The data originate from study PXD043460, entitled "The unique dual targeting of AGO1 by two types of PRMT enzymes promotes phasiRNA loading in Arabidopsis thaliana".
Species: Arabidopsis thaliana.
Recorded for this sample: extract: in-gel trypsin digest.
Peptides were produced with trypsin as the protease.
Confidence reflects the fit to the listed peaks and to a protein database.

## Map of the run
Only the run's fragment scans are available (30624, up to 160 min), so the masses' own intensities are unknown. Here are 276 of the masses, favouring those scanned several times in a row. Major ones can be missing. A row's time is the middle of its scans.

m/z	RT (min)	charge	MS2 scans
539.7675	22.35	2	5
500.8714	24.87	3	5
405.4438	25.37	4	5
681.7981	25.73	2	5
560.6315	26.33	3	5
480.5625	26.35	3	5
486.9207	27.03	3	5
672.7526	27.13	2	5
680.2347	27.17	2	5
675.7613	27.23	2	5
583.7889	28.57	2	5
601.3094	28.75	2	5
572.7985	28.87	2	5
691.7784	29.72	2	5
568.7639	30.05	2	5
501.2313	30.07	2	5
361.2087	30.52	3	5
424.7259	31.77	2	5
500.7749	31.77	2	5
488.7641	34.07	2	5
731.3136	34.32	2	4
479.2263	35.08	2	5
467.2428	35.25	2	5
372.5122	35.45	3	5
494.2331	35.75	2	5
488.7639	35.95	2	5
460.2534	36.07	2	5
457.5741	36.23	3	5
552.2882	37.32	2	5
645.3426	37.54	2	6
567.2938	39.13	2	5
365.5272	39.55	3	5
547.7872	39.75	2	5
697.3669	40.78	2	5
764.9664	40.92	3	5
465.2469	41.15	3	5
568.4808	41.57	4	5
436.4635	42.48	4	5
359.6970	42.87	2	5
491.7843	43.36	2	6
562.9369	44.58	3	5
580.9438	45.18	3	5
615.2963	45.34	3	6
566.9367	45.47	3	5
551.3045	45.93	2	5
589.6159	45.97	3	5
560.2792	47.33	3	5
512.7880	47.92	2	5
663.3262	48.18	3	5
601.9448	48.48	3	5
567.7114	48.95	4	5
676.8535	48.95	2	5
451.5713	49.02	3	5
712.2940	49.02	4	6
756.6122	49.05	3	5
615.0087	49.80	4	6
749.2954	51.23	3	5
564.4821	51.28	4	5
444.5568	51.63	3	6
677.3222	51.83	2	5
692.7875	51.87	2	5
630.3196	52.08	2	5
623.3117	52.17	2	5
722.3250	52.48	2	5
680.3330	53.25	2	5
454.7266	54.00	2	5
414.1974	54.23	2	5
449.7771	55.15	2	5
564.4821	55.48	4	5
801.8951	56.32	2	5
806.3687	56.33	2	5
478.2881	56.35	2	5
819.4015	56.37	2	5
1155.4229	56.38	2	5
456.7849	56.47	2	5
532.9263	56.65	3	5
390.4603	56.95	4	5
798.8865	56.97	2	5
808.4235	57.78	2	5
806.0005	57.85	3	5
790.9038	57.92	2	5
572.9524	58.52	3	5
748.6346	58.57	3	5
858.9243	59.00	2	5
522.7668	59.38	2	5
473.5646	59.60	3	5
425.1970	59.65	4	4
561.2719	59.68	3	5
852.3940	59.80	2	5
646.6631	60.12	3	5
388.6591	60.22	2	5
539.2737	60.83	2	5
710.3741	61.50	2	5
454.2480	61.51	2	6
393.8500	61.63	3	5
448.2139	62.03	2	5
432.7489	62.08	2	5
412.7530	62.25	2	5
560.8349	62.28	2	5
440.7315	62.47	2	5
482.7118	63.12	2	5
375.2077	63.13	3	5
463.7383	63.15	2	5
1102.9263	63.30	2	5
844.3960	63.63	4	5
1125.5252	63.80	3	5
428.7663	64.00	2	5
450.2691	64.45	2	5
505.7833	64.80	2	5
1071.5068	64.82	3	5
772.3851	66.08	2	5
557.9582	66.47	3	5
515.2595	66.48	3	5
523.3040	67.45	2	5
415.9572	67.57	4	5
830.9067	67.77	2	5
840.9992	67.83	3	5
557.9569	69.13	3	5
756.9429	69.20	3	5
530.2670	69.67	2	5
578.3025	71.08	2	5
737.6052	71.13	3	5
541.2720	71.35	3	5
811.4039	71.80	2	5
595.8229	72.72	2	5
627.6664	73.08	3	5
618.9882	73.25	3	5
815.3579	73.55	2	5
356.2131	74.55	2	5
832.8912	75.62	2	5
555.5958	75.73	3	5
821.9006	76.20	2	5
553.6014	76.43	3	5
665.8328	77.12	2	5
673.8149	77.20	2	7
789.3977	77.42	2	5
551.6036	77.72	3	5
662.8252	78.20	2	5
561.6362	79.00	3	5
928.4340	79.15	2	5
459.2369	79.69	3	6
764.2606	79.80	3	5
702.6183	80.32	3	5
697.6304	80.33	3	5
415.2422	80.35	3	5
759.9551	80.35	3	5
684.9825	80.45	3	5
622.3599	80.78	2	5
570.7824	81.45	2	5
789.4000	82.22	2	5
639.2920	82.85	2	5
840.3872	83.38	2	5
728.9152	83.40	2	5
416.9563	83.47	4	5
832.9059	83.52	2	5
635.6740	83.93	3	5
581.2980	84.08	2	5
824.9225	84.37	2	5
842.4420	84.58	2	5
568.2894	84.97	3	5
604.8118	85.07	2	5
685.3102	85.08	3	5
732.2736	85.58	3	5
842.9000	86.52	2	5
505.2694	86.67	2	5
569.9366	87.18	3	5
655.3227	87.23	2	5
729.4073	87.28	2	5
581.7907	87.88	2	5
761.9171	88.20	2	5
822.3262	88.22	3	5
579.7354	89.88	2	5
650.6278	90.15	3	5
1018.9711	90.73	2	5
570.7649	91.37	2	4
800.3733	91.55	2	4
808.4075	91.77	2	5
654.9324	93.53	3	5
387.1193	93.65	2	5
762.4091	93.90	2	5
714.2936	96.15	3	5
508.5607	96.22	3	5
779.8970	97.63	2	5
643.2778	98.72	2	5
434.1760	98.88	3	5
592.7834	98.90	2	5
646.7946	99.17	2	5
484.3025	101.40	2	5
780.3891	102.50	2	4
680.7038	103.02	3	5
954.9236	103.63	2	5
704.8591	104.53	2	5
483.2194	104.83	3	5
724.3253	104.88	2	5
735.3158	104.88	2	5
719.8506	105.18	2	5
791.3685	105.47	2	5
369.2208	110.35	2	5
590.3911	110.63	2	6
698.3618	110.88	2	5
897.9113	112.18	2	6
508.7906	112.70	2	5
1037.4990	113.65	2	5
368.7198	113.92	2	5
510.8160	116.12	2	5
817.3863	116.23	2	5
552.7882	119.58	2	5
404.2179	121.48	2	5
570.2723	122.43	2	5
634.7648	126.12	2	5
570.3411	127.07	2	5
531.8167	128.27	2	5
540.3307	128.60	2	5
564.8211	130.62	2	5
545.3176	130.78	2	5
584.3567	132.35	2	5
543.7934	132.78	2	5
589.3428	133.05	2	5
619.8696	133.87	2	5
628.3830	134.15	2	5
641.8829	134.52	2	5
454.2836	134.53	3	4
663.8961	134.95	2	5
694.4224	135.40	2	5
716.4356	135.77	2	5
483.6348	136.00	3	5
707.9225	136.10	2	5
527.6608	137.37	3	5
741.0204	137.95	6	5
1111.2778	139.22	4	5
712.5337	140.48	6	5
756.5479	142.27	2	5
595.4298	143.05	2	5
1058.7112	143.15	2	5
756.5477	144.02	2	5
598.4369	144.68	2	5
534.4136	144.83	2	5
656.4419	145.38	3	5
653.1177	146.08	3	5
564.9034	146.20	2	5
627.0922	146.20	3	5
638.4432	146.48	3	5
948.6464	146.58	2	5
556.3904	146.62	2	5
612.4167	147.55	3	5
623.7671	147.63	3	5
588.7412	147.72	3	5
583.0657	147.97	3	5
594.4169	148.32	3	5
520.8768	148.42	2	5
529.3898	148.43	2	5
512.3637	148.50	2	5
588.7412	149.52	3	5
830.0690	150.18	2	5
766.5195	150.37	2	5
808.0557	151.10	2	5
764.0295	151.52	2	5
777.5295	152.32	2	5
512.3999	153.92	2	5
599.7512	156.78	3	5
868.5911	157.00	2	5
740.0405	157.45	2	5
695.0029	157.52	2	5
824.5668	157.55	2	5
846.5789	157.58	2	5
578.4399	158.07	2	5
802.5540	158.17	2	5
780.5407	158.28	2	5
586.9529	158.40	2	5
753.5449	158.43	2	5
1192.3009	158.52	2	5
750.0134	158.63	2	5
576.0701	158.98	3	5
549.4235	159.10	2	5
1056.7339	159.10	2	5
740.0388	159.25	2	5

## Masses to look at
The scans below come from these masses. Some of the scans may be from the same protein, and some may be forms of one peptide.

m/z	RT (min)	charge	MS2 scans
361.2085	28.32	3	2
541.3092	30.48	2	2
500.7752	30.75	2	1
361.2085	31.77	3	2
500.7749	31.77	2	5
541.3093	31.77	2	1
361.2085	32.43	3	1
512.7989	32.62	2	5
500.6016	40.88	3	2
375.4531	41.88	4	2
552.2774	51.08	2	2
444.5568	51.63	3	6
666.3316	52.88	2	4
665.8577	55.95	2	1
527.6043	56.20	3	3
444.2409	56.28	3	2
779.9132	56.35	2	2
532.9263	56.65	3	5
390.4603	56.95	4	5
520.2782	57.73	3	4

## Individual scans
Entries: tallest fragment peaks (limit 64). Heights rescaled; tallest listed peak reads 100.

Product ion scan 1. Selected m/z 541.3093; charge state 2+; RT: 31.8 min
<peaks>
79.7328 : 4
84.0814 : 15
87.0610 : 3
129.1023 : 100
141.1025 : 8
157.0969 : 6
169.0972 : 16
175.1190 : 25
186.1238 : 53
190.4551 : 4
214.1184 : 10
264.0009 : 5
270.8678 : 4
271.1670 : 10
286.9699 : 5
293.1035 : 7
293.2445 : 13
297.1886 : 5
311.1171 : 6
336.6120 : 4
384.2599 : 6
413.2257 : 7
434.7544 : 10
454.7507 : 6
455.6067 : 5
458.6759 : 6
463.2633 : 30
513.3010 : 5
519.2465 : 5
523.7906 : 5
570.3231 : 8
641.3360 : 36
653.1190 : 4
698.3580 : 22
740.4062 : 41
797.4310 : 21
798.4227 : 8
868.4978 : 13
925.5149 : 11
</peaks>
Candidates:
1. GVKVE[Carbamidomethyl]VTHR (confidence 0.45)
2. GVK[Carbamidomethyl]VEVTHR (confidence 0.20)
3. none of these (confidence 0.35)
Peak identities for the leading candidate:
84.0814 immonium K-NH3
129.1023 a2
157.0969 b2
175.1190 y1
384.2599 b4
413.2257 y3
454.7507 y7-NH3^2
463.2633 y7^2
513.3010 int. VKVE[Carbamidomethyl]
570.3231 b5
698.3580 y5
797.4310 y6
925.5149 y7

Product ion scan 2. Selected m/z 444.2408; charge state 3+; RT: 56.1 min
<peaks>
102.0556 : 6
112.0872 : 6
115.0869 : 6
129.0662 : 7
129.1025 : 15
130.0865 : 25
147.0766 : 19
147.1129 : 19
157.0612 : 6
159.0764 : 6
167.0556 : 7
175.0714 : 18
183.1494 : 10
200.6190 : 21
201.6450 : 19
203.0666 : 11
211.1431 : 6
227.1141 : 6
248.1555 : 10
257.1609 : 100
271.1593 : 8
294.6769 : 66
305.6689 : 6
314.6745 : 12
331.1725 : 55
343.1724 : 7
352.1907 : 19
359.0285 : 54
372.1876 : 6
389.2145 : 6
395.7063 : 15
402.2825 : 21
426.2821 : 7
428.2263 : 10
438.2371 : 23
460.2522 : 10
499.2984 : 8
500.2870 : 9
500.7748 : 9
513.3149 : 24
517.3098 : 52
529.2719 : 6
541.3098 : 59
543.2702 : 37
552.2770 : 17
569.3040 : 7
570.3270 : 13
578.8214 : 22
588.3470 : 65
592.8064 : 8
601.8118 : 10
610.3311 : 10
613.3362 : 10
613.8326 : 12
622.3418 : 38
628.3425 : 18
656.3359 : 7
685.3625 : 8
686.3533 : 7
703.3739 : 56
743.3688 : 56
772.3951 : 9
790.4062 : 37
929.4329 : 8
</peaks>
Candidates:
1. SSRPLSDADRVK (confidence 0.99)
Peak identities:
112.0872 immonium R-NH3
129.1025 y1-H2O
130.0865 y1-NH3
147.0766 a2
147.1129 y1
157.0612 b2-H2O
175.0714 b2
183.1494 int. PL-CO
201.6450 y3^2
203.0666 int. SD
211.1431 int. PL
271.1593 b5^2
294.6769 y5^2
305.6689 b6-H2O^2
314.6745 b6^2
331.1725 b3
343.1724 int. ADR
352.1907 y6^2
372.1876 b7^2
395.7063 y7^2
402.2825 y3
428.2263 b4
438.2371 prec-H2O^3
499.2984 y4-H2O
500.2870 y4-NH3
500.7748 y9^2
513.3149 a5
517.3098 y4
541.3098 b5
543.2702 b10^2
578.8214 y10^2
588.3470 y5
592.8064 b11^2
610.3311 b6-H2O
613.3362 y11-H2O^2
613.8326 y11-NH3^2
622.3418 y11^2
628.3425 b6
685.3625 y6-H2O
686.3533 y6-NH3
703.3739 y6
743.3688 b7
772.3951 y7-H2O
790.4062 y7
929.4329 b9

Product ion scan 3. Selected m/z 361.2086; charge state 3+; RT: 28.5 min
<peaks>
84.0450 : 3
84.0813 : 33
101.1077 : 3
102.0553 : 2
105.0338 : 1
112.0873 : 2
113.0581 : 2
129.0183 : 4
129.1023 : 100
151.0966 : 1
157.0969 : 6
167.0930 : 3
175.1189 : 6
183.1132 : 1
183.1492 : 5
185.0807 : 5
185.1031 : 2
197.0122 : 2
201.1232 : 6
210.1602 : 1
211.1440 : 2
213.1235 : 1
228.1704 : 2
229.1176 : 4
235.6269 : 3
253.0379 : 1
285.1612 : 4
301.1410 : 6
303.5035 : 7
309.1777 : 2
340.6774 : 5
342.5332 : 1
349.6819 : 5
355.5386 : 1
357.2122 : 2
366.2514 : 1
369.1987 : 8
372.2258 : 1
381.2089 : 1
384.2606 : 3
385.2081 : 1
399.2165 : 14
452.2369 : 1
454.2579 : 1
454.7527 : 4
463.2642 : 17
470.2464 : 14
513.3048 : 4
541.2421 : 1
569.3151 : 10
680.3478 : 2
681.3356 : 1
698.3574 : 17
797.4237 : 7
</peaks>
Candidates:
1. GVKVEVTH[Carbamidomethyl]R (confidence 0.90)
Peak identities:
84.0450 immonium E-H2O
84.0813 immonium K-NH3
101.1077 immonium K
102.0553 immonium E
112.0873 immonium R-NH3
129.1023 a2
157.0969 b2
175.1189 y1
183.1132 int. VT-H2O
185.1031 y2^2
201.1232 int. VT
228.1704 int. VK
229.1176 int. VE
235.6269 y3^2
285.1612 y4^2
309.1777 y7^3
340.6774 y5-H2O^2
349.6819 y5^2
357.2122 b7^2
366.2514 b4-H2O
369.1987 y2
384.2606 b4
399.2165 y6^2
452.2369 y3-H2O
454.2579 b8^2
454.7527 y7-NH3^2
463.2642 y7^2
470.2464 y3
513.3048 b5
569.3151 y4
680.3478 y5-H2O
681.3356 y5-NH3
698.3574 y5
797.4237 y6

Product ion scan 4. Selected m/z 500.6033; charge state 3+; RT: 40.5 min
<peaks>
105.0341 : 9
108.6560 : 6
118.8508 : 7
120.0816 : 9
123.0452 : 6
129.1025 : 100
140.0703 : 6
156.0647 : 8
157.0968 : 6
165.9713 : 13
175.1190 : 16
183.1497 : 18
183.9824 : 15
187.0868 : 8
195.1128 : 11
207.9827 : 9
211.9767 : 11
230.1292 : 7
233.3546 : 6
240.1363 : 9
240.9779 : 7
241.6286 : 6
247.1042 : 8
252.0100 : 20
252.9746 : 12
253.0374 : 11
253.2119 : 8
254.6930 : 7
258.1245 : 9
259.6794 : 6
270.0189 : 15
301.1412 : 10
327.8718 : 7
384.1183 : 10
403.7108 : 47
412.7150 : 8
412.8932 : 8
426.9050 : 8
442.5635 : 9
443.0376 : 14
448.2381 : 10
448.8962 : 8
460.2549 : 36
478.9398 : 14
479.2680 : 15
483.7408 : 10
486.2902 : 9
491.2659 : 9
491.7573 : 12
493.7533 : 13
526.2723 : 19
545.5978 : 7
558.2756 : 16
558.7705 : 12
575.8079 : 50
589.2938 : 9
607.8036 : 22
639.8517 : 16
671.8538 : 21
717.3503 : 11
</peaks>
Candidates:
1. GVKVEVTH[Oxidation]RGNMR via the M+1 peak (confidence 0.40)
2. GVKVEVTHRGNM[Oxidation]R via the M+1 peak (confidence 0.35)
3. none of these (confidence 0.25)
Peak identities for the leading candidate:
129.1025 a2
157.0968 b2
175.1190 y1
448.2381 y11^3
493.7533 y8^2
558.2756 y9^2
607.8036 y10^2
671.8538 y11^2

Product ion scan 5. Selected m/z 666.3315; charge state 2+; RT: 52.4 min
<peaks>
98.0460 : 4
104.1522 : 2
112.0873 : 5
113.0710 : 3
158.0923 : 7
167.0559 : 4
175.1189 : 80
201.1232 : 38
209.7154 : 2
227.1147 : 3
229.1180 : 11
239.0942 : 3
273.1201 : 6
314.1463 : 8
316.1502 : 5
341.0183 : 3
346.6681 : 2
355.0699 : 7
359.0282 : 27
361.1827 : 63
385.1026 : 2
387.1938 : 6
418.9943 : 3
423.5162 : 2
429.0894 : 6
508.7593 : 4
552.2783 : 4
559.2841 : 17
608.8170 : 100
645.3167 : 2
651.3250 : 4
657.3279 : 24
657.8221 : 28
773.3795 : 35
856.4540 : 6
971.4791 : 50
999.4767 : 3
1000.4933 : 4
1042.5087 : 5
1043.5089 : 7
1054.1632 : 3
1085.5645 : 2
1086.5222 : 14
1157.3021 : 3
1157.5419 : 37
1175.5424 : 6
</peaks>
Candidates:
1. DISSRPLSDADR (confidence 0.99)
Peak identities:
112.0873 immonium R-NH3
158.0923 y1-NH3
175.1189 y1
201.1232 a2
229.1180 b2
273.1201 y2-NH3
316.1502 b3
361.1827 y3
387.1938 y7^2
508.7593 y9^2
552.2783 y10^2
559.2841 b5
608.8170 y11^2
657.3279 prec-H2O^2
657.8221 prec-NH3^2
773.3795 y7
856.4540 b8
971.4791 b9
999.4767 y9-NH3
1042.5087 b10
1086.5222 y10-NH3
1157.5419 b11

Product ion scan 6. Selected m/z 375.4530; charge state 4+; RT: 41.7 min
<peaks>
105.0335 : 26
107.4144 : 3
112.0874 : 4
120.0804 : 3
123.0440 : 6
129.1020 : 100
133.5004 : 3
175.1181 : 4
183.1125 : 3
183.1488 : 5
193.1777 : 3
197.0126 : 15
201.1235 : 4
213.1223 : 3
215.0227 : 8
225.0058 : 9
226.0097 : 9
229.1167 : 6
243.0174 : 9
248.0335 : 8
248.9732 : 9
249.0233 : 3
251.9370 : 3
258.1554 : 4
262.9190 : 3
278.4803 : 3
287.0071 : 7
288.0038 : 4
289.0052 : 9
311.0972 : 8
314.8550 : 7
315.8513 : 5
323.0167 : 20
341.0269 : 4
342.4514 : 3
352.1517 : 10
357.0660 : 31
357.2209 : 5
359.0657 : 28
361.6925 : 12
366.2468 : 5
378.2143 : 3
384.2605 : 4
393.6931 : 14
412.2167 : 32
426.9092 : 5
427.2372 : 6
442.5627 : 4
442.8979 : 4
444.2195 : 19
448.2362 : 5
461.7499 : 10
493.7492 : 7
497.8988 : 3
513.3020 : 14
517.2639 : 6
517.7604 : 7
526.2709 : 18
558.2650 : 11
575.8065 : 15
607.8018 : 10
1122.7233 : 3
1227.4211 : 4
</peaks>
Relative to scan 3, this peptide measures about 417.18 Da heavier. Shared peaks include scan 3's b4, b5 and y1. Shifted by that mass, divided by the ion's charge: that scan's y2^2 to 393.6931 (y6^2 here), y3^2 to 444.2195 (y7^2 here), y4^2 to 493.7492 (y8^2 here), y5^2 to 558.2650 (y9^2 here), y6^2 to 607.8018 (y10^2 here).
Candidates:
1. GVKVEVTHRGNM[Oxidation]R (confidence 0.95)
Peak identities:
112.0874 immonium R-NH3
129.1020 a2
175.1181 y1
258.1554 y2-CH4SO
361.6925 y6-CH4SO^2
366.2468 b4-H2O
384.2605 b4
393.6931 y6^2
412.2167 y7-CH4SO^2
444.2195 y7^2
448.2362 y11^3
461.7499 y8-CH4SO^2
493.7492 y8^2
513.3020 b5
526.2709 y9-CH4SO^2
558.2650 y9^2
575.8065 y10-CH4SO^2
607.8018 y10^2

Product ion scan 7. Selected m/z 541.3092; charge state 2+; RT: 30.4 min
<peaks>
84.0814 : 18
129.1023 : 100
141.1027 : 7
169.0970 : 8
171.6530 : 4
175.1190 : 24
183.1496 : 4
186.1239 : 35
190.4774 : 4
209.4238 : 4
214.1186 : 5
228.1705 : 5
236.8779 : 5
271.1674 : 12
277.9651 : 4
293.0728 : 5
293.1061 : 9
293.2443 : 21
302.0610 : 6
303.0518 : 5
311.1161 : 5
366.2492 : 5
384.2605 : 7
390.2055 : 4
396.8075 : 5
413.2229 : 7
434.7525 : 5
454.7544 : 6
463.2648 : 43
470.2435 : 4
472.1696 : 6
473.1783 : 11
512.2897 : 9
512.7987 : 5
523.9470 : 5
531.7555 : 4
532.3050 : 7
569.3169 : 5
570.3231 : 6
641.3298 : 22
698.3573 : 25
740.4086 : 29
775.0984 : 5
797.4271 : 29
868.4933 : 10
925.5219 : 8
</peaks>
The same neutral mass as scan 3, in a different charge state, but 2 min later. A modification may sit on another residue here, which would move the fragments between the two sites. Shared peaks include scan 3's b4, y1, y5, y6 and y7^2.
Candidates:
1. GVKVE[Carbamidomethyl]VTHR (confidence 0.55)
2. GVKVEVTH[Carbamidomethyl]R (confidence 0.20)
3. none of these (confidence 0.25)
Peak identities for the leading candidate:
84.0814 immonium K-NH3
129.1023 a2
175.1190 y1
228.1705 int. VK
366.2492 b4-H2O
384.2605 b4
413.2229 y3
454.7544 y7-NH3^2
463.2648 y7^2
512.2897 y4
512.7987 y8^2
532.3050 prec-H2O^2
570.3231 b5
698.3573 y5
797.4271 y6
925.5219 y7

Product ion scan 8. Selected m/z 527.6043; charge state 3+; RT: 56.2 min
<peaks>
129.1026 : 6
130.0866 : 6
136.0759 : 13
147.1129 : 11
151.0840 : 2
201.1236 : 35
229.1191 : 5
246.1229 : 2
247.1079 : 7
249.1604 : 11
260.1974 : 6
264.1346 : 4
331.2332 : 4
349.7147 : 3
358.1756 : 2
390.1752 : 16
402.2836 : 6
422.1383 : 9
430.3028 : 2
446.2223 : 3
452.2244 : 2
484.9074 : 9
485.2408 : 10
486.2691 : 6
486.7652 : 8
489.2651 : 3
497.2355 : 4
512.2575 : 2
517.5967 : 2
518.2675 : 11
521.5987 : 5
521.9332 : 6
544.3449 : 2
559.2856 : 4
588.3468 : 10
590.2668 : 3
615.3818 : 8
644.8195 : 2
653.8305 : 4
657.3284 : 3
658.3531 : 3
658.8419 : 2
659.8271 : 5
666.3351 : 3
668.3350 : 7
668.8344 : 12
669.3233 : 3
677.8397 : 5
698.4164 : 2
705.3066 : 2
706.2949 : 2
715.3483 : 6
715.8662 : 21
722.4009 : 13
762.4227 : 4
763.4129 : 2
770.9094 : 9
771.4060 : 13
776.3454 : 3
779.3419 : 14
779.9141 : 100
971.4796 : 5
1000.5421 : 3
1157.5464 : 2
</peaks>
Candidates:
1. DISSRPLSDADRVK with a sodium ion in place of a proton (+21.982 Da); the site is not settled (confidence 0.40)
2. none of these (confidence 0.60)
Peak identities:
129.1026 y1-H2O
130.0866 y1-NH3
147.1129 y1
201.1236 a2
229.1191 b2
402.2836 y3
489.2651 y13^3
497.2355 b9^2
521.5987 prec-H2O^3
521.9332 prec-NH3^3
559.2856 b5
588.3468 y5
590.2668 b11^2
668.3350 y12-NH3^2

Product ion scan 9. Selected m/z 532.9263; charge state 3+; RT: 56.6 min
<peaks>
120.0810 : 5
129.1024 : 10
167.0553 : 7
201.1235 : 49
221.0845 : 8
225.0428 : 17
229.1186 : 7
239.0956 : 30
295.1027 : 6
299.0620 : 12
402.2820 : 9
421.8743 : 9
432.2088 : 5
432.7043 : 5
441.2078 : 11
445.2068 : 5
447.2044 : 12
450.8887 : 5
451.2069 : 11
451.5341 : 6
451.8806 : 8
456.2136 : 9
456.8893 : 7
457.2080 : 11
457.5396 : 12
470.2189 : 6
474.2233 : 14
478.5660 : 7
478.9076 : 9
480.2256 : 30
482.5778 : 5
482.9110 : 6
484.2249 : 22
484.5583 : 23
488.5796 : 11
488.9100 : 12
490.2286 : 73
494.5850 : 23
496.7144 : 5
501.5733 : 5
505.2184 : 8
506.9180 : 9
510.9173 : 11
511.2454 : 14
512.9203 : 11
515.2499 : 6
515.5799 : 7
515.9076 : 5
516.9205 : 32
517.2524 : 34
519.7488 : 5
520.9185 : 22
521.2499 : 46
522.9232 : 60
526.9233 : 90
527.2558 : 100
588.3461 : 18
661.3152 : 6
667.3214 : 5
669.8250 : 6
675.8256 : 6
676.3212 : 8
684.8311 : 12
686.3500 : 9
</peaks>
Candidates: unassigned

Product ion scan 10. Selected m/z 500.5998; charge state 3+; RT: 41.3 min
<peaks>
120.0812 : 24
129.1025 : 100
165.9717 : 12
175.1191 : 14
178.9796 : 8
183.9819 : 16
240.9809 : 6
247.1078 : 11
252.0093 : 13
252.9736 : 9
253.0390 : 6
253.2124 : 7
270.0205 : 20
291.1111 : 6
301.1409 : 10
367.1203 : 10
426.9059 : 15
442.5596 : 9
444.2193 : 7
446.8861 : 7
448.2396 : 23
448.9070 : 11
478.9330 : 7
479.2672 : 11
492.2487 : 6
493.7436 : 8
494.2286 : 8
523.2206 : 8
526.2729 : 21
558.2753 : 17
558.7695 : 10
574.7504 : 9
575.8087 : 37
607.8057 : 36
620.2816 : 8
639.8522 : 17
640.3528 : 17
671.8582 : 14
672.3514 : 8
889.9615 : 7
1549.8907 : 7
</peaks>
Candidates:
1. GVKVEVTH[Oxidation]RGNMR via the M+1 peak (confidence 0.45)
2. GVKVEVTHRGNM[Oxidation]R via the M+1 peak (confidence 0.40)
Peak identities for the leading candidate:
129.1025 a2
175.1191 y1
444.2193 y7^2
448.2396 y11^3
493.7436 y8^2
558.2753 y9^2
607.8057 y10^2
671.8582 y11^2

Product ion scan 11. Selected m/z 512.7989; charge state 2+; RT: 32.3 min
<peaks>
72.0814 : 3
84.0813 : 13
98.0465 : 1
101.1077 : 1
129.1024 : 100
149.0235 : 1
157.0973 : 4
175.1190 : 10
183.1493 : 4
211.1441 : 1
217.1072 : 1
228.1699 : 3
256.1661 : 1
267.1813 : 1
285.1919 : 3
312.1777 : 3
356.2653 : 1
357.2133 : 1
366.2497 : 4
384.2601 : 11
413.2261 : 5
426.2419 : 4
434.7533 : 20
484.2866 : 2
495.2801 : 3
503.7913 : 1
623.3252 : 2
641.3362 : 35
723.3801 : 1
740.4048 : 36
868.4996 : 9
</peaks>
Compared with scan 3, the neutral mass is about 57.02 Da lighter. The peaks in common include scan 3's b2, b4, b7^2 and y1. Moved by the same mass, divided by the ion's charge: that scan's y2 to 312.1777, y3 to 413.2261, y5 to 641.3362, y6 to 740.4048, y7^2 to 434.7533.
Candidates:
1. GVKVEVTHR (confidence 0.99)
Peak identities:
72.0814 immonium V
84.0813 immonium K-NH3
101.1077 immonium K
129.1024 a2
157.0973 b2
175.1190 y1
228.1699 int. VK
267.1813 b3-H2O
285.1919 b3
312.1777 y2
356.2653 a4
357.2133 b7^2
366.2497 b4-H2O
384.2601 b4
413.2261 y3
426.2419 y7-NH3^2
434.7533 y7^2
484.2866 y8^2
503.7913 prec-H2O^2
623.3252 y5-H2O
641.3362 y5
723.3801 y6-NH3
740.4048 y6
868.4996 y7

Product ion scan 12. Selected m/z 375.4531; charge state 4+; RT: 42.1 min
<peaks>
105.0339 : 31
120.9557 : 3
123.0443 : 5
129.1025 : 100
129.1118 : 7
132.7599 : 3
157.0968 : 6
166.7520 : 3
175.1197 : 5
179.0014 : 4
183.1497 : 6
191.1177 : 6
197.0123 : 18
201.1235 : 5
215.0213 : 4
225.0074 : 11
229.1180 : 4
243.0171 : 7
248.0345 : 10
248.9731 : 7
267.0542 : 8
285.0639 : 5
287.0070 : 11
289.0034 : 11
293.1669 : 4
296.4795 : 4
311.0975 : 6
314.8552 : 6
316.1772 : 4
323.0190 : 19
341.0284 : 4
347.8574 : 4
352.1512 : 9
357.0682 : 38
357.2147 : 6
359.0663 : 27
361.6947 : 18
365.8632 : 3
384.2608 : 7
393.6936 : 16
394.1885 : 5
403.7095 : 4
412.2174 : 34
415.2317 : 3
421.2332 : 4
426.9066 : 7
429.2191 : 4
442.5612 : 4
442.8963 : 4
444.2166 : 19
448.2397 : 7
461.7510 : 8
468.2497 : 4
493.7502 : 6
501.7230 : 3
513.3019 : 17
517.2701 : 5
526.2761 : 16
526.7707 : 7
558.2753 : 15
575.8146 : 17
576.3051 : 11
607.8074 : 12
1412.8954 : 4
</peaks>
The same precursor as scan 6 and at about the same time. The peaks in common include that scan's b5, y1, y6^2, y7^2, y8^2, y9^2, y10^2 and y11^3.
Candidates:
1. GVKVEVTHRGNM[Oxidation]R (confidence 0.95)
Peak identities:
129.1025 a2
157.0968 b2
175.1197 y1
296.4795 y7^3
357.2147 b7^2
361.6947 y6-CH4SO^2
384.2608 b4
393.6936 y6^2
412.2174 y7-CH4SO^2
429.2191 y4-CH4SO
444.2166 y7^2
448.2397 y11^3
461.7510 y8-CH4SO^2
493.7502 y8^2
513.3019 b5
526.2761 y9-CH4SO^2
558.2753 y9^2
607.8074 y10^2

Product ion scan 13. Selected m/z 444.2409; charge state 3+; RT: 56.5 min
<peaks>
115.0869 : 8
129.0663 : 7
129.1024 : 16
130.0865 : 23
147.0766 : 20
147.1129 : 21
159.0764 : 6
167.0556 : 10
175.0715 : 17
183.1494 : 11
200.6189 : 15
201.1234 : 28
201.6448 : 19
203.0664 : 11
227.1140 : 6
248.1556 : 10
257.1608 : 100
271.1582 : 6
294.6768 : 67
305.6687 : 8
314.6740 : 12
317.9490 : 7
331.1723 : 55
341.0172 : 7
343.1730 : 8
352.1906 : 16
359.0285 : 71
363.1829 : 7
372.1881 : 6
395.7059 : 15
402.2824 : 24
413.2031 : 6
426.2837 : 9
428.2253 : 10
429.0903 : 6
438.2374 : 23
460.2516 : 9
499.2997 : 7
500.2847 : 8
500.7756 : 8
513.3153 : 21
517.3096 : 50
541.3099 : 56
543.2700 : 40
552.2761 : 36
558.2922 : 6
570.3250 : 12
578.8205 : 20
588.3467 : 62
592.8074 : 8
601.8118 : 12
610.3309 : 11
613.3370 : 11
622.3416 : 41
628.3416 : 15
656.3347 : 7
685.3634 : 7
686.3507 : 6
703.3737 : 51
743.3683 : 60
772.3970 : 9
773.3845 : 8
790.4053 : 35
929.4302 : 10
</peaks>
The same precursor as scan 2 and at about the same time. Shared peaks include scan 2's y5^2, y6, y6^2, y7, y7^2, y9^2, y10^2 and y11^2.
Candidates:
1. SSRPLSDADRVK (confidence 0.99)
Peak identities:
129.1024 y1-H2O
130.0865 y1-NH3
147.0766 a2
147.1129 y1
175.0715 b2
201.1234 int. LS
201.6448 y3^2
203.0664 int. SD
271.1582 b5^2
294.6768 y5^2
305.6687 b6-H2O^2
314.6740 b6^2
331.1723 b3
343.1730 int. ADR
352.1906 y6^2
363.1829 b7-H2O^2
372.1881 b7^2
395.7059 y7^2
402.2824 y3
413.2031 int. PLSD
428.2253 b4
438.2374 prec-H2O^3
499.2997 y4-H2O
500.2847 y4-NH3
500.7756 y9^2
513.3153 a5
517.3096 y4
541.3099 b5
543.2700 b10^2
578.8205 y10^2
588.3467 y5
592.8074 b11^2
610.3309 b6-H2O
613.3370 y11-H2O^2
622.3416 y11^2
628.3416 b6
685.3634 y6-H2O
686.3507 y6-NH3
703.3737 y6
743.3683 b7
772.3970 y7-H2O
773.3845 y7-NH3
790.4053 y7
929.4302 b9

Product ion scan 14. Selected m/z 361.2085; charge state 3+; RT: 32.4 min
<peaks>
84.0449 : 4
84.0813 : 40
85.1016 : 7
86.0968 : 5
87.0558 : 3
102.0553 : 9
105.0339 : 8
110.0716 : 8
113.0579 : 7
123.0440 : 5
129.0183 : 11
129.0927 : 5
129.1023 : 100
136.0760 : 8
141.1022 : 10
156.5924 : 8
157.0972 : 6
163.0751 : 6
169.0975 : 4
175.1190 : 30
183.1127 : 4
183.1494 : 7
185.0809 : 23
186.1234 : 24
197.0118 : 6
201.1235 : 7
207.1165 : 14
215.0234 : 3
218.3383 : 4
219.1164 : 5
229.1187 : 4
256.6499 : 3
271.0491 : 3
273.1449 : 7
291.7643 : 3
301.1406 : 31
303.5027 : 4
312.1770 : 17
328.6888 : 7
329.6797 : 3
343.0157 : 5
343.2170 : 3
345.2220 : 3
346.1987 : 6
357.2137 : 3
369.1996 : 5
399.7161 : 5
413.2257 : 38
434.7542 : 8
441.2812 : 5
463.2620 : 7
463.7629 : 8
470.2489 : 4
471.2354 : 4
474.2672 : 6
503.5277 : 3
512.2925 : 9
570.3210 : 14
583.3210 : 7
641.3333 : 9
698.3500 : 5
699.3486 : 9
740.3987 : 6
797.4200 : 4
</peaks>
Same precursor as scan 3, but 4 min later. A modification may sit on another residue here, which would move the fragments between the two sites. The peaks in common include that scan's b2, y1 and y7^2.
Candidates:
1. GVK[Carbamidomethyl]VEVTHR (confidence 0.70)
2. GVKVE[Carbamidomethyl]VTHR (confidence 0.05)
3. none of these (confidence 0.25)
Peak identities for the leading candidate:
84.0449 immonium E-H2O
102.0553 immonium E
110.0716 immonium H
129.1023 a2
156.5924 y2^2
157.0972 b2
175.1190 y1
183.1127 int. VT-H2O
201.1235 int. VT
207.1165 y3^2
229.1187 int. VE
256.6499 y4^2
312.1770 y2
413.2257 y3
441.2812 b4
463.2620 y7^2
512.2925 y4
570.3210 b5
641.3333 y5
740.3987 y6

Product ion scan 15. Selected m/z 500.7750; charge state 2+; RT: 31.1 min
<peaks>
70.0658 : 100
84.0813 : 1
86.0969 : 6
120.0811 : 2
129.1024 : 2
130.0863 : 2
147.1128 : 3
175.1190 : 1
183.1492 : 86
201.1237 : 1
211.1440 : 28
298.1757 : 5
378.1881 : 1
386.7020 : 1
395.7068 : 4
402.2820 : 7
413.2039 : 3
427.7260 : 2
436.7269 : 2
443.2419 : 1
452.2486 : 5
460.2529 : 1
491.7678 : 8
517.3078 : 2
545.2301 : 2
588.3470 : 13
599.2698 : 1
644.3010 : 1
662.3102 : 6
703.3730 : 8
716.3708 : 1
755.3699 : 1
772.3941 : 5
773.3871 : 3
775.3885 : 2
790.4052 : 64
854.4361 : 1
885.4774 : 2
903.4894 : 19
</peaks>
Relative to scan 2, this peptide measures about 330.17 Da lighter. Recurring here: scan 2's y1, y3, y4, y5, y6, y7 and y7^2. Moved by the same mass, divided by the ion's charge: scan 2's b5 to 211.1440 (b2 here), b6 to 298.1757 (b3 here), b7 to 413.2039 (b4 here), b9 to 599.2698 (b6 here), b10^2 to 378.1881 (b7^2 here).
Candidates:
1. PLSDADRVK (confidence 0.99)
Peak identities:
70.0658 immonium P
84.0813 immonium K-NH3
86.0969 immonium L/I
129.1024 y1-H2O
130.0863 y1-NH3
147.1128 y1
183.1492 a2
201.1237 int. LS
211.1440 b2
298.1757 b3
378.1881 b7^2
386.7020 y7-H2O^2
395.7068 y7^2
402.2820 y3
413.2039 b4
427.7260 b8^2
443.2419 y8-H2O^2
452.2486 y8^2
491.7678 prec-H2O^2
517.3078 y4
588.3470 y5
599.2698 b6
703.3730 y6
755.3699 b7
772.3941 y7-H2O
790.4052 y7
854.4361 b8
885.4774 y8-H2O
903.4894 y8

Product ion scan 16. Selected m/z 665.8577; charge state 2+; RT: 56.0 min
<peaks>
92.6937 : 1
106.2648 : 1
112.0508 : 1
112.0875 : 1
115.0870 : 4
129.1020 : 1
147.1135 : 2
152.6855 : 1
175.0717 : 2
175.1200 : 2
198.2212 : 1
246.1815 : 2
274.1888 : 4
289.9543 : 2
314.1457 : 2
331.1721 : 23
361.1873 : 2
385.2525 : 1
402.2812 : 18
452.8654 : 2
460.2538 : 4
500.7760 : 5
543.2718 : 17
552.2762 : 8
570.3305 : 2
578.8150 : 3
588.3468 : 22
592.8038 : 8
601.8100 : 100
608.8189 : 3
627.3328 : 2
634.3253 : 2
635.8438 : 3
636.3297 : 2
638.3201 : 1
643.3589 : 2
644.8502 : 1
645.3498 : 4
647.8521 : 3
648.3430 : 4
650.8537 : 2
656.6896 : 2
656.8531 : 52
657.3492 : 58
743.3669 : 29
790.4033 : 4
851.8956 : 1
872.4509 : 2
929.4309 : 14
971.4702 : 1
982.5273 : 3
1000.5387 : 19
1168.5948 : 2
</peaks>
The same neutral mass as scan 13, at another charge. The peaks in common include that scan's b9, b10^2, b11^2, y1, y3, y5, y7 and y9^2.
Candidates:
1. SSRPLSDADRVK (confidence 0.99)
Peak identities:
112.0875 immonium R-NH3
129.1020 y1-H2O
147.1135 y1
175.0717 b2
246.1815 y2
314.1457 b3-NH3
331.1721 b3
385.2525 y3-NH3
402.2812 y3
500.7760 y9^2
543.2718 b10^2
570.3305 y5-H2O
588.3468 y5
592.8038 b11^2
656.8531 prec-H2O^2
657.3492 prec-NH3^2
743.3669 b7
790.4033 y7
929.4309 b9
982.5273 y9-H2O
1000.5387 y9

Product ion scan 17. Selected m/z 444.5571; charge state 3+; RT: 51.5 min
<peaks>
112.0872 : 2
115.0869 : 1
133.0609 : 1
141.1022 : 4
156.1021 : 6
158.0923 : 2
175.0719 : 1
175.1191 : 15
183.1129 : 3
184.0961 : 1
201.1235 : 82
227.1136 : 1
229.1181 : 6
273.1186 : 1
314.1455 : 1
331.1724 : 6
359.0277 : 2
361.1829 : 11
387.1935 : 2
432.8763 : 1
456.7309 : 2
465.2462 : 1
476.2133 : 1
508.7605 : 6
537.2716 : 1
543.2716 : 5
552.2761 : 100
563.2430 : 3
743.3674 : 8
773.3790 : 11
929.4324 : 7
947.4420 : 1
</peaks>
The same neutral mass as scan 5, in a different charge state. Shared peaks include that scan's b2, y1, y3, y7, y7^2, y9^2 and y10^2.
Candidates:
1. DISSRPLSDADR (confidence 0.99)
Peak identities:
112.0872 immonium R-NH3
158.0923 y1-NH3
175.0719 int. SS
175.1191 y1
201.1235 a2
229.1181 b2
273.1186 y2-NH3
331.1724 int. SSR
361.1829 y3
387.1935 y7^2
456.7309 y8-NH3^2
465.2462 y8^2
476.2133 y4
508.7605 y9^2
543.2716 y10-H2O^2
552.2761 y10^2
563.2430 y5
773.3790 y7

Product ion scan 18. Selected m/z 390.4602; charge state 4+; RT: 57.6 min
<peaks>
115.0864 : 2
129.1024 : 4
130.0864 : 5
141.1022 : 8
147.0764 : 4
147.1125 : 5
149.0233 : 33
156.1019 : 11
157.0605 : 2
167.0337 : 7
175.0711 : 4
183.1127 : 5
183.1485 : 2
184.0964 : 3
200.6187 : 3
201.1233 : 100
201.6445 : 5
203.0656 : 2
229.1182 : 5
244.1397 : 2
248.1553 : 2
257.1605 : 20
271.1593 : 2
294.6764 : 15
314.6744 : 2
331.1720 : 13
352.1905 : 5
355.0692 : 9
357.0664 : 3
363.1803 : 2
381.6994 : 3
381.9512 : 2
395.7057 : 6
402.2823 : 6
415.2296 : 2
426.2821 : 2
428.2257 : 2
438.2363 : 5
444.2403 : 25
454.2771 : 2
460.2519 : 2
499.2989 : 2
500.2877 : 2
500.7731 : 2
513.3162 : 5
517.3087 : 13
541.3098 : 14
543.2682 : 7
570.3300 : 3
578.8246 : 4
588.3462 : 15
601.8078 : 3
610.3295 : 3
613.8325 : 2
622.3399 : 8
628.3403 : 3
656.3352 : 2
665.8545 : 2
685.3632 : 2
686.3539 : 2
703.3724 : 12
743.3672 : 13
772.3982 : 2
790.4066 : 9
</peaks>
Relative to scan 17, the neutral mass is about 227.16 Da heavier. Recurring here: scan 17's b2. Shifted by that mass, divided by the ion's charge: that scan's y1 to 402.2823 (y3 here), y3 to 588.3462 (y5 here), y4 to 703.3724 (y6 here), y5 to 790.4066 (y7 here), y7^2 to 500.7731 (y9^2 here).
Candidates:
1. DISSRPLSDADRVK (confidence 0.99)
Peak identities:
129.1024 y1-H2O
130.0864 y1-NH3
147.0764 int. SS-CO
147.1125 y1
157.0605 int. SS-H2O
175.0711 int. SS
201.1233 a2
201.6445 y3^2
203.0656 int. SD
229.1182 b2
244.1397 int. SR
294.6764 y5^2
331.1720 int. SSR
352.1905 y6^2
395.7057 y7^2
402.2823 y3
415.2296 y11^3
428.2257 int. SSRP
444.2403 y12^3
454.2771 int. SRPL
499.2989 y4-H2O
500.7731 y9^2
517.3087 y4
570.3300 y5-H2O
578.8246 y10^2
588.3462 y5
613.8325 y11-NH3^2
622.3399 y11^2
628.3403 a6
656.3352 b6
665.8545 y12^2
685.3632 y6-H2O
703.3724 y6
772.3982 y7-H2O
790.4066 y7

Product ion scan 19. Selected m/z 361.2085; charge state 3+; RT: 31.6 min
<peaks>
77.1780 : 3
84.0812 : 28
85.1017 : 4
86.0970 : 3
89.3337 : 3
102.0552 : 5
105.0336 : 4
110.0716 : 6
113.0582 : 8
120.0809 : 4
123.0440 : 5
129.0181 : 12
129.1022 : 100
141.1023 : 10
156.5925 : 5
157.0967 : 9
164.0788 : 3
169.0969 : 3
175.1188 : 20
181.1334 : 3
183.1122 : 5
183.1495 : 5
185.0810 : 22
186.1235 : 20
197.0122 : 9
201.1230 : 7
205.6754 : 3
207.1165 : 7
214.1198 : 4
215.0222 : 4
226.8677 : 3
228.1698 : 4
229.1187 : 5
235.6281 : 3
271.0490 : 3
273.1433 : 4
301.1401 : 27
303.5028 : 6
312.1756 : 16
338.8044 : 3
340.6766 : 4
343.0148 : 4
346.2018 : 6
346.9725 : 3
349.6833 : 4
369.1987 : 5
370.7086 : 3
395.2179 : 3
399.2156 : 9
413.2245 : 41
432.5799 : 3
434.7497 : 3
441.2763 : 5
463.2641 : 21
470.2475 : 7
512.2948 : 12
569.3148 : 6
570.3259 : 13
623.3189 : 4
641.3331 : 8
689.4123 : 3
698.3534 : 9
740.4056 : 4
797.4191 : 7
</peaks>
Candidates:
1. GVKVE[Carbamidomethyl]VTHR (confidence 0.45)
2. GVK[Carbamidomethyl]VEVTHR (confidence 0.25)
3. none of these (confidence 0.30)
Peak identities for the leading candidate:
84.0812 immonium K-NH3
110.0716 immonium H
129.1022 a2
156.5925 y2^2
157.0967 b2
175.1188 y1
183.1122 int. VT-H2O
201.1230 int. VT
207.1165 y3^2
228.1698 int. VK
312.1756 y2
340.6766 y5-H2O^2
349.6833 y5^2
395.2179 y3-H2O
399.2156 y6^2
413.2245 y3
463.2641 y7^2
512.2948 y4
570.3259 b5
698.3534 y5
797.4191 y6

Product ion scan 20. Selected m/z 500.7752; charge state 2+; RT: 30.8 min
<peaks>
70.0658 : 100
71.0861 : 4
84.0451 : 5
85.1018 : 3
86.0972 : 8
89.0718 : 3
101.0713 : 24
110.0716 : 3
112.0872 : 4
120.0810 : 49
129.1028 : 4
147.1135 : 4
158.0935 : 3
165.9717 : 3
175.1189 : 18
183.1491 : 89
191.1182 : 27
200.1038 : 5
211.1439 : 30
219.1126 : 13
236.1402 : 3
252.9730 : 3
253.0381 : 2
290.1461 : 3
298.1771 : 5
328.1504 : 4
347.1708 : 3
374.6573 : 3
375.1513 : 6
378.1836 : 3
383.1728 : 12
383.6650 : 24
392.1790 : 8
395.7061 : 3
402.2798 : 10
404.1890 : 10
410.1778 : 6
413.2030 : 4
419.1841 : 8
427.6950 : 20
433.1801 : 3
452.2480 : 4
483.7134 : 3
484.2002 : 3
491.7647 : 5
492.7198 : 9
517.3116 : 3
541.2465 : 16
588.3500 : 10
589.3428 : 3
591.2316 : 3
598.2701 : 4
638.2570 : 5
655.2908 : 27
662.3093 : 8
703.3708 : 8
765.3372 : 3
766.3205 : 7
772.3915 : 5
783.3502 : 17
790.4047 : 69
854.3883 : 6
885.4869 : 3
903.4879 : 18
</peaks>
The same precursor as scan 15 and at about the same time. The peaks in common include scan 15's y3, y4, y5, y6, y7, y7^2, y8 and y8^2.
Candidates:
1. PLSDADRVK (confidence 0.99)
Peak identities:
70.0658 immonium P
86.0972 immonium L/I
112.0872 immonium R-NH3
129.1028 y1-H2O
147.1135 y1
183.1491 a2
211.1439 b2
298.1771 b3
378.1836 b7^2
395.7061 y7^2
402.2798 y3
413.2030 b4
452.2480 y8^2
491.7647 prec-H2O^2
517.3116 y4
588.3500 y5
703.3708 y6
772.3915 y7-H2O
790.4047 y7
885.4869 y8-H2O
903.4879 y8

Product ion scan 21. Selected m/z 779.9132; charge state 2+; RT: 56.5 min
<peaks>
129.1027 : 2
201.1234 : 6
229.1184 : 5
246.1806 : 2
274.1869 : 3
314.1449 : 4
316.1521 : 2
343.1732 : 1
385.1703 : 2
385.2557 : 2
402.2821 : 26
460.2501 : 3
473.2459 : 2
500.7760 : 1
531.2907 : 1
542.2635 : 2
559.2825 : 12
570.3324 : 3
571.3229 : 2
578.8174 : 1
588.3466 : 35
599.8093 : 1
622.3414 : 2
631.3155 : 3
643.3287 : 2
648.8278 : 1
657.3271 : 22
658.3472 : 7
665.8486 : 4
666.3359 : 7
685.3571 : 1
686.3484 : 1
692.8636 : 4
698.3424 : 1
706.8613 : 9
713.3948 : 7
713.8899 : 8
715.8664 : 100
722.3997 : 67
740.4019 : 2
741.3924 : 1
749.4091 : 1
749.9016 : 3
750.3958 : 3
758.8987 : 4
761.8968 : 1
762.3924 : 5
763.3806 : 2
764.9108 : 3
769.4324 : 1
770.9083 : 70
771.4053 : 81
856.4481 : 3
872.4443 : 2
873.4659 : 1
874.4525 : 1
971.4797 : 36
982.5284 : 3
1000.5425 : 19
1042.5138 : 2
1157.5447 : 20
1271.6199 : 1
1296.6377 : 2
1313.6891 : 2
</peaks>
Same neutral mass as scan 18, at another charge. Shared peaks include scan 18's b2, y3, y5, y9^2 and y11^2.
Candidates:
1. DISSRPLSDADRVK (confidence 0.99)
Peak identities:
129.1027 y1-H2O
201.1234 a2
229.1184 b2
246.1806 y2
316.1521 b3
343.1732 int. ADR
385.1703 b4-H2O
385.2557 y3-NH3
402.2821 y3
500.7760 y9^2
531.2907 a5
559.2825 b5
570.3324 y5-H2O
571.3229 y5-NH3
588.3466 y5
622.3414 y11^2
657.3271 b12^2
685.3571 y6-H2O
686.3484 y6-NH3
698.3424 b13-NH3^2
706.8613 b13^2
713.3948 y13-H2O^2
713.8899 y13-NH3^2
722.3997 y13^2
770.9083 prec-H2O^2
771.4053 prec-NH3^2
856.4481 b8
971.4797 b9
982.5284 y9-H2O
1000.5425 y9
1042.5138 b10
1157.5447 b11
1313.6891 y12-NH3

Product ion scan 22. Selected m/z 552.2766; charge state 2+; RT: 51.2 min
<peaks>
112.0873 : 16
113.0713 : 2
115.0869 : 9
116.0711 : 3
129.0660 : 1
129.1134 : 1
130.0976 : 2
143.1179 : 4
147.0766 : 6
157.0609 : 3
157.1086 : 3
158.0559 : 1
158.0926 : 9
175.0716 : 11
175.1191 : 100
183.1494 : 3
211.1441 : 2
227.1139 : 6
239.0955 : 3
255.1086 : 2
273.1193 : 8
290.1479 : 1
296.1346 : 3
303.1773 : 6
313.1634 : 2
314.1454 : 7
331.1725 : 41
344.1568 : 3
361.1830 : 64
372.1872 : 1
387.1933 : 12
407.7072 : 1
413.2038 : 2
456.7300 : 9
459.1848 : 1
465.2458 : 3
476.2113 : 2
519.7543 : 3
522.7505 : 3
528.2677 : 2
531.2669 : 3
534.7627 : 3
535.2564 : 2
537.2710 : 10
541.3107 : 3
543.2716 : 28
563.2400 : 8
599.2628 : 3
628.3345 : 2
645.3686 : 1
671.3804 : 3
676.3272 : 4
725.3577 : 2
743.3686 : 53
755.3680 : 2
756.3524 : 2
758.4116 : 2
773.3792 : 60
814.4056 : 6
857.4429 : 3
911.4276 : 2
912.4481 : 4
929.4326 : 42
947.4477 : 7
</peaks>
Compared with scan 2, the neutral mass is about 227.16 Da lighter. Recurring here: scan 2's b2, b3, b5, b7, b7^2 and b9. Moved by the same mass: scan 2's y3 to 175.1191 (y1 here), y4 to 290.1479 (y2 here), y5 to 361.1830 (y3 here), y6 to 476.2113 (y4 here), y7 to 563.2400 (y5 here).
Candidates:
1. SSRPLSDADR (confidence 0.99)
Peak identities:
112.0873 immonium R-NH3
129.1134 immonium R
147.0766 a2
157.0609 b2-H2O
157.1086 y1-H2O
158.0926 y1-NH3
175.0716 b2
175.1191 y1
183.1494 int. PL-CO
211.1441 int. PL
273.1193 y2-NH3
290.1479 y2
303.1773 a3
313.1634 b3-H2O
314.1454 b3-NH3
331.1725 b3
344.1568 y3-NH3
361.1830 y3
372.1872 b7^2
387.1933 y7^2
407.7072 b8^2
413.2038 int. PLSD
456.7300 y8-NH3^2
459.1848 y4-NH3
465.2458 y8^2
476.2113 y4
541.3107 b5
543.2716 prec-H2O^2
563.2400 y5
676.3272 y6
725.3577 b7-H2O
743.3686 b7
755.3680 y7-H2O
756.3524 y7-NH3
773.3792 y7
814.4056 b8
911.4276 b9-H2O
912.4481 y8-NH3
929.4326 b9

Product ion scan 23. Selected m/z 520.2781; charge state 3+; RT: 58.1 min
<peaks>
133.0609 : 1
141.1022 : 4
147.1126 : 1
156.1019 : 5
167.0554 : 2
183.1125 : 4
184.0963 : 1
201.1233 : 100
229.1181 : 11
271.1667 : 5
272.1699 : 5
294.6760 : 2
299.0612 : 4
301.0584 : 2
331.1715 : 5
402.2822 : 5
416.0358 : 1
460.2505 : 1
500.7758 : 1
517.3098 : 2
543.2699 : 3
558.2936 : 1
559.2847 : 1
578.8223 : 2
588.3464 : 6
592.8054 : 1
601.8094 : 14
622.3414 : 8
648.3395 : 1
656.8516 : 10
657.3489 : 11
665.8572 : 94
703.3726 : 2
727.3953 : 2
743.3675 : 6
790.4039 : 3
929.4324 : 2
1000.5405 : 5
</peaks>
The same neutral mass as scan 21, at another charge, but 2 min later. The peaks in common include that scan's b2, b5, y3, y5, y9, y9^2 and y11^2.
Candidates:
1. DISSRPLSDADRVK (confidence 0.99)
Peak identities:
147.1126 y1
201.1233 a2
229.1181 b2
294.6760 y5^2
331.1715 int. SSR
402.2822 y3
500.7758 y9^2
517.3098 y4
559.2847 b5
578.8223 y10^2
588.3464 y5
622.3414 y11^2
656.8516 y12-H2O^2
657.3489 y12-NH3^2
665.8572 y12^2
703.3726 y6
790.4039 y7
1000.5405 y9

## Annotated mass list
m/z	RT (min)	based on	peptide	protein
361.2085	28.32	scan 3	GVKVEVTH[Carbamidomethyl]R	AGO1 (or a close relative)
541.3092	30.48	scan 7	GVKVE[Carbamidomethyl]VTHR (uncertain)	AGO1 (or a close relative), if the peptide is right
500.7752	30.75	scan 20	PLSDADRVK	AGO1
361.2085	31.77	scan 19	GVKVE[Carbamidomethyl]VTHR (only a guess)	AGO1 (or a close relative), if the peptide is right
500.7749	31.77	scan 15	PLSDADRVK	AGO1
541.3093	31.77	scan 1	GVKVE[Carbamidomethyl]VTHR (only a guess)	AGO1 (or a close relative), if the peptide is right
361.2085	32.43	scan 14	GVK[Carbamidomethyl]VEVTHR (uncertain)	AGO1 (or a close relative), if the peptide is right
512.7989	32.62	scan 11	GVKVEVTHR	AGO1 (or a close relative)
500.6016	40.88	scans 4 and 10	GVKVEVTH[Oxidation]RGNMR via the M+1 peak (site uncertain)	AGO1
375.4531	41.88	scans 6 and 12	GVKVEVTHRGNM[Oxidation]R	AGO1
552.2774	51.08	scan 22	SSRPLSDADR	AGO1
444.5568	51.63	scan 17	DISSRPLSDADR	AGO1
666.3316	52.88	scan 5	DISSRPLSDADR	AGO1
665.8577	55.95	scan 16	SSRPLSDADRVK	AGO1
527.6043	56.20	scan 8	DISSRPLSDADRVK plus a sodium ion in place of a proton (+21.982 Da), site not determined (only a guess)	AGO1, if the peptide is right
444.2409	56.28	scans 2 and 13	SSRPLSDADRVK	AGO1
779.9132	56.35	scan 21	DISSRPLSDADRVK	AGO1
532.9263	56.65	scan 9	not assigned	-
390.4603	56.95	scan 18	DISSRPLSDADRVK	AGO1
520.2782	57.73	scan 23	DISSRPLSDADRVK	AGO1

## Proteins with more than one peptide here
- Scans 2, 3, 5, 6, 10, 11, 12, 13, 15, 16, 17, 18, 20, 21, 22 and 23: 7 peptides of Protein argonaute 1 (AGO1, O04379). These scans cover residues 400-413 and 420-432 of its 1048 residues. 1 of the peptides could also come from a close relative. Scans 1, 4, 7, 8, 14 and 19 may belong here too.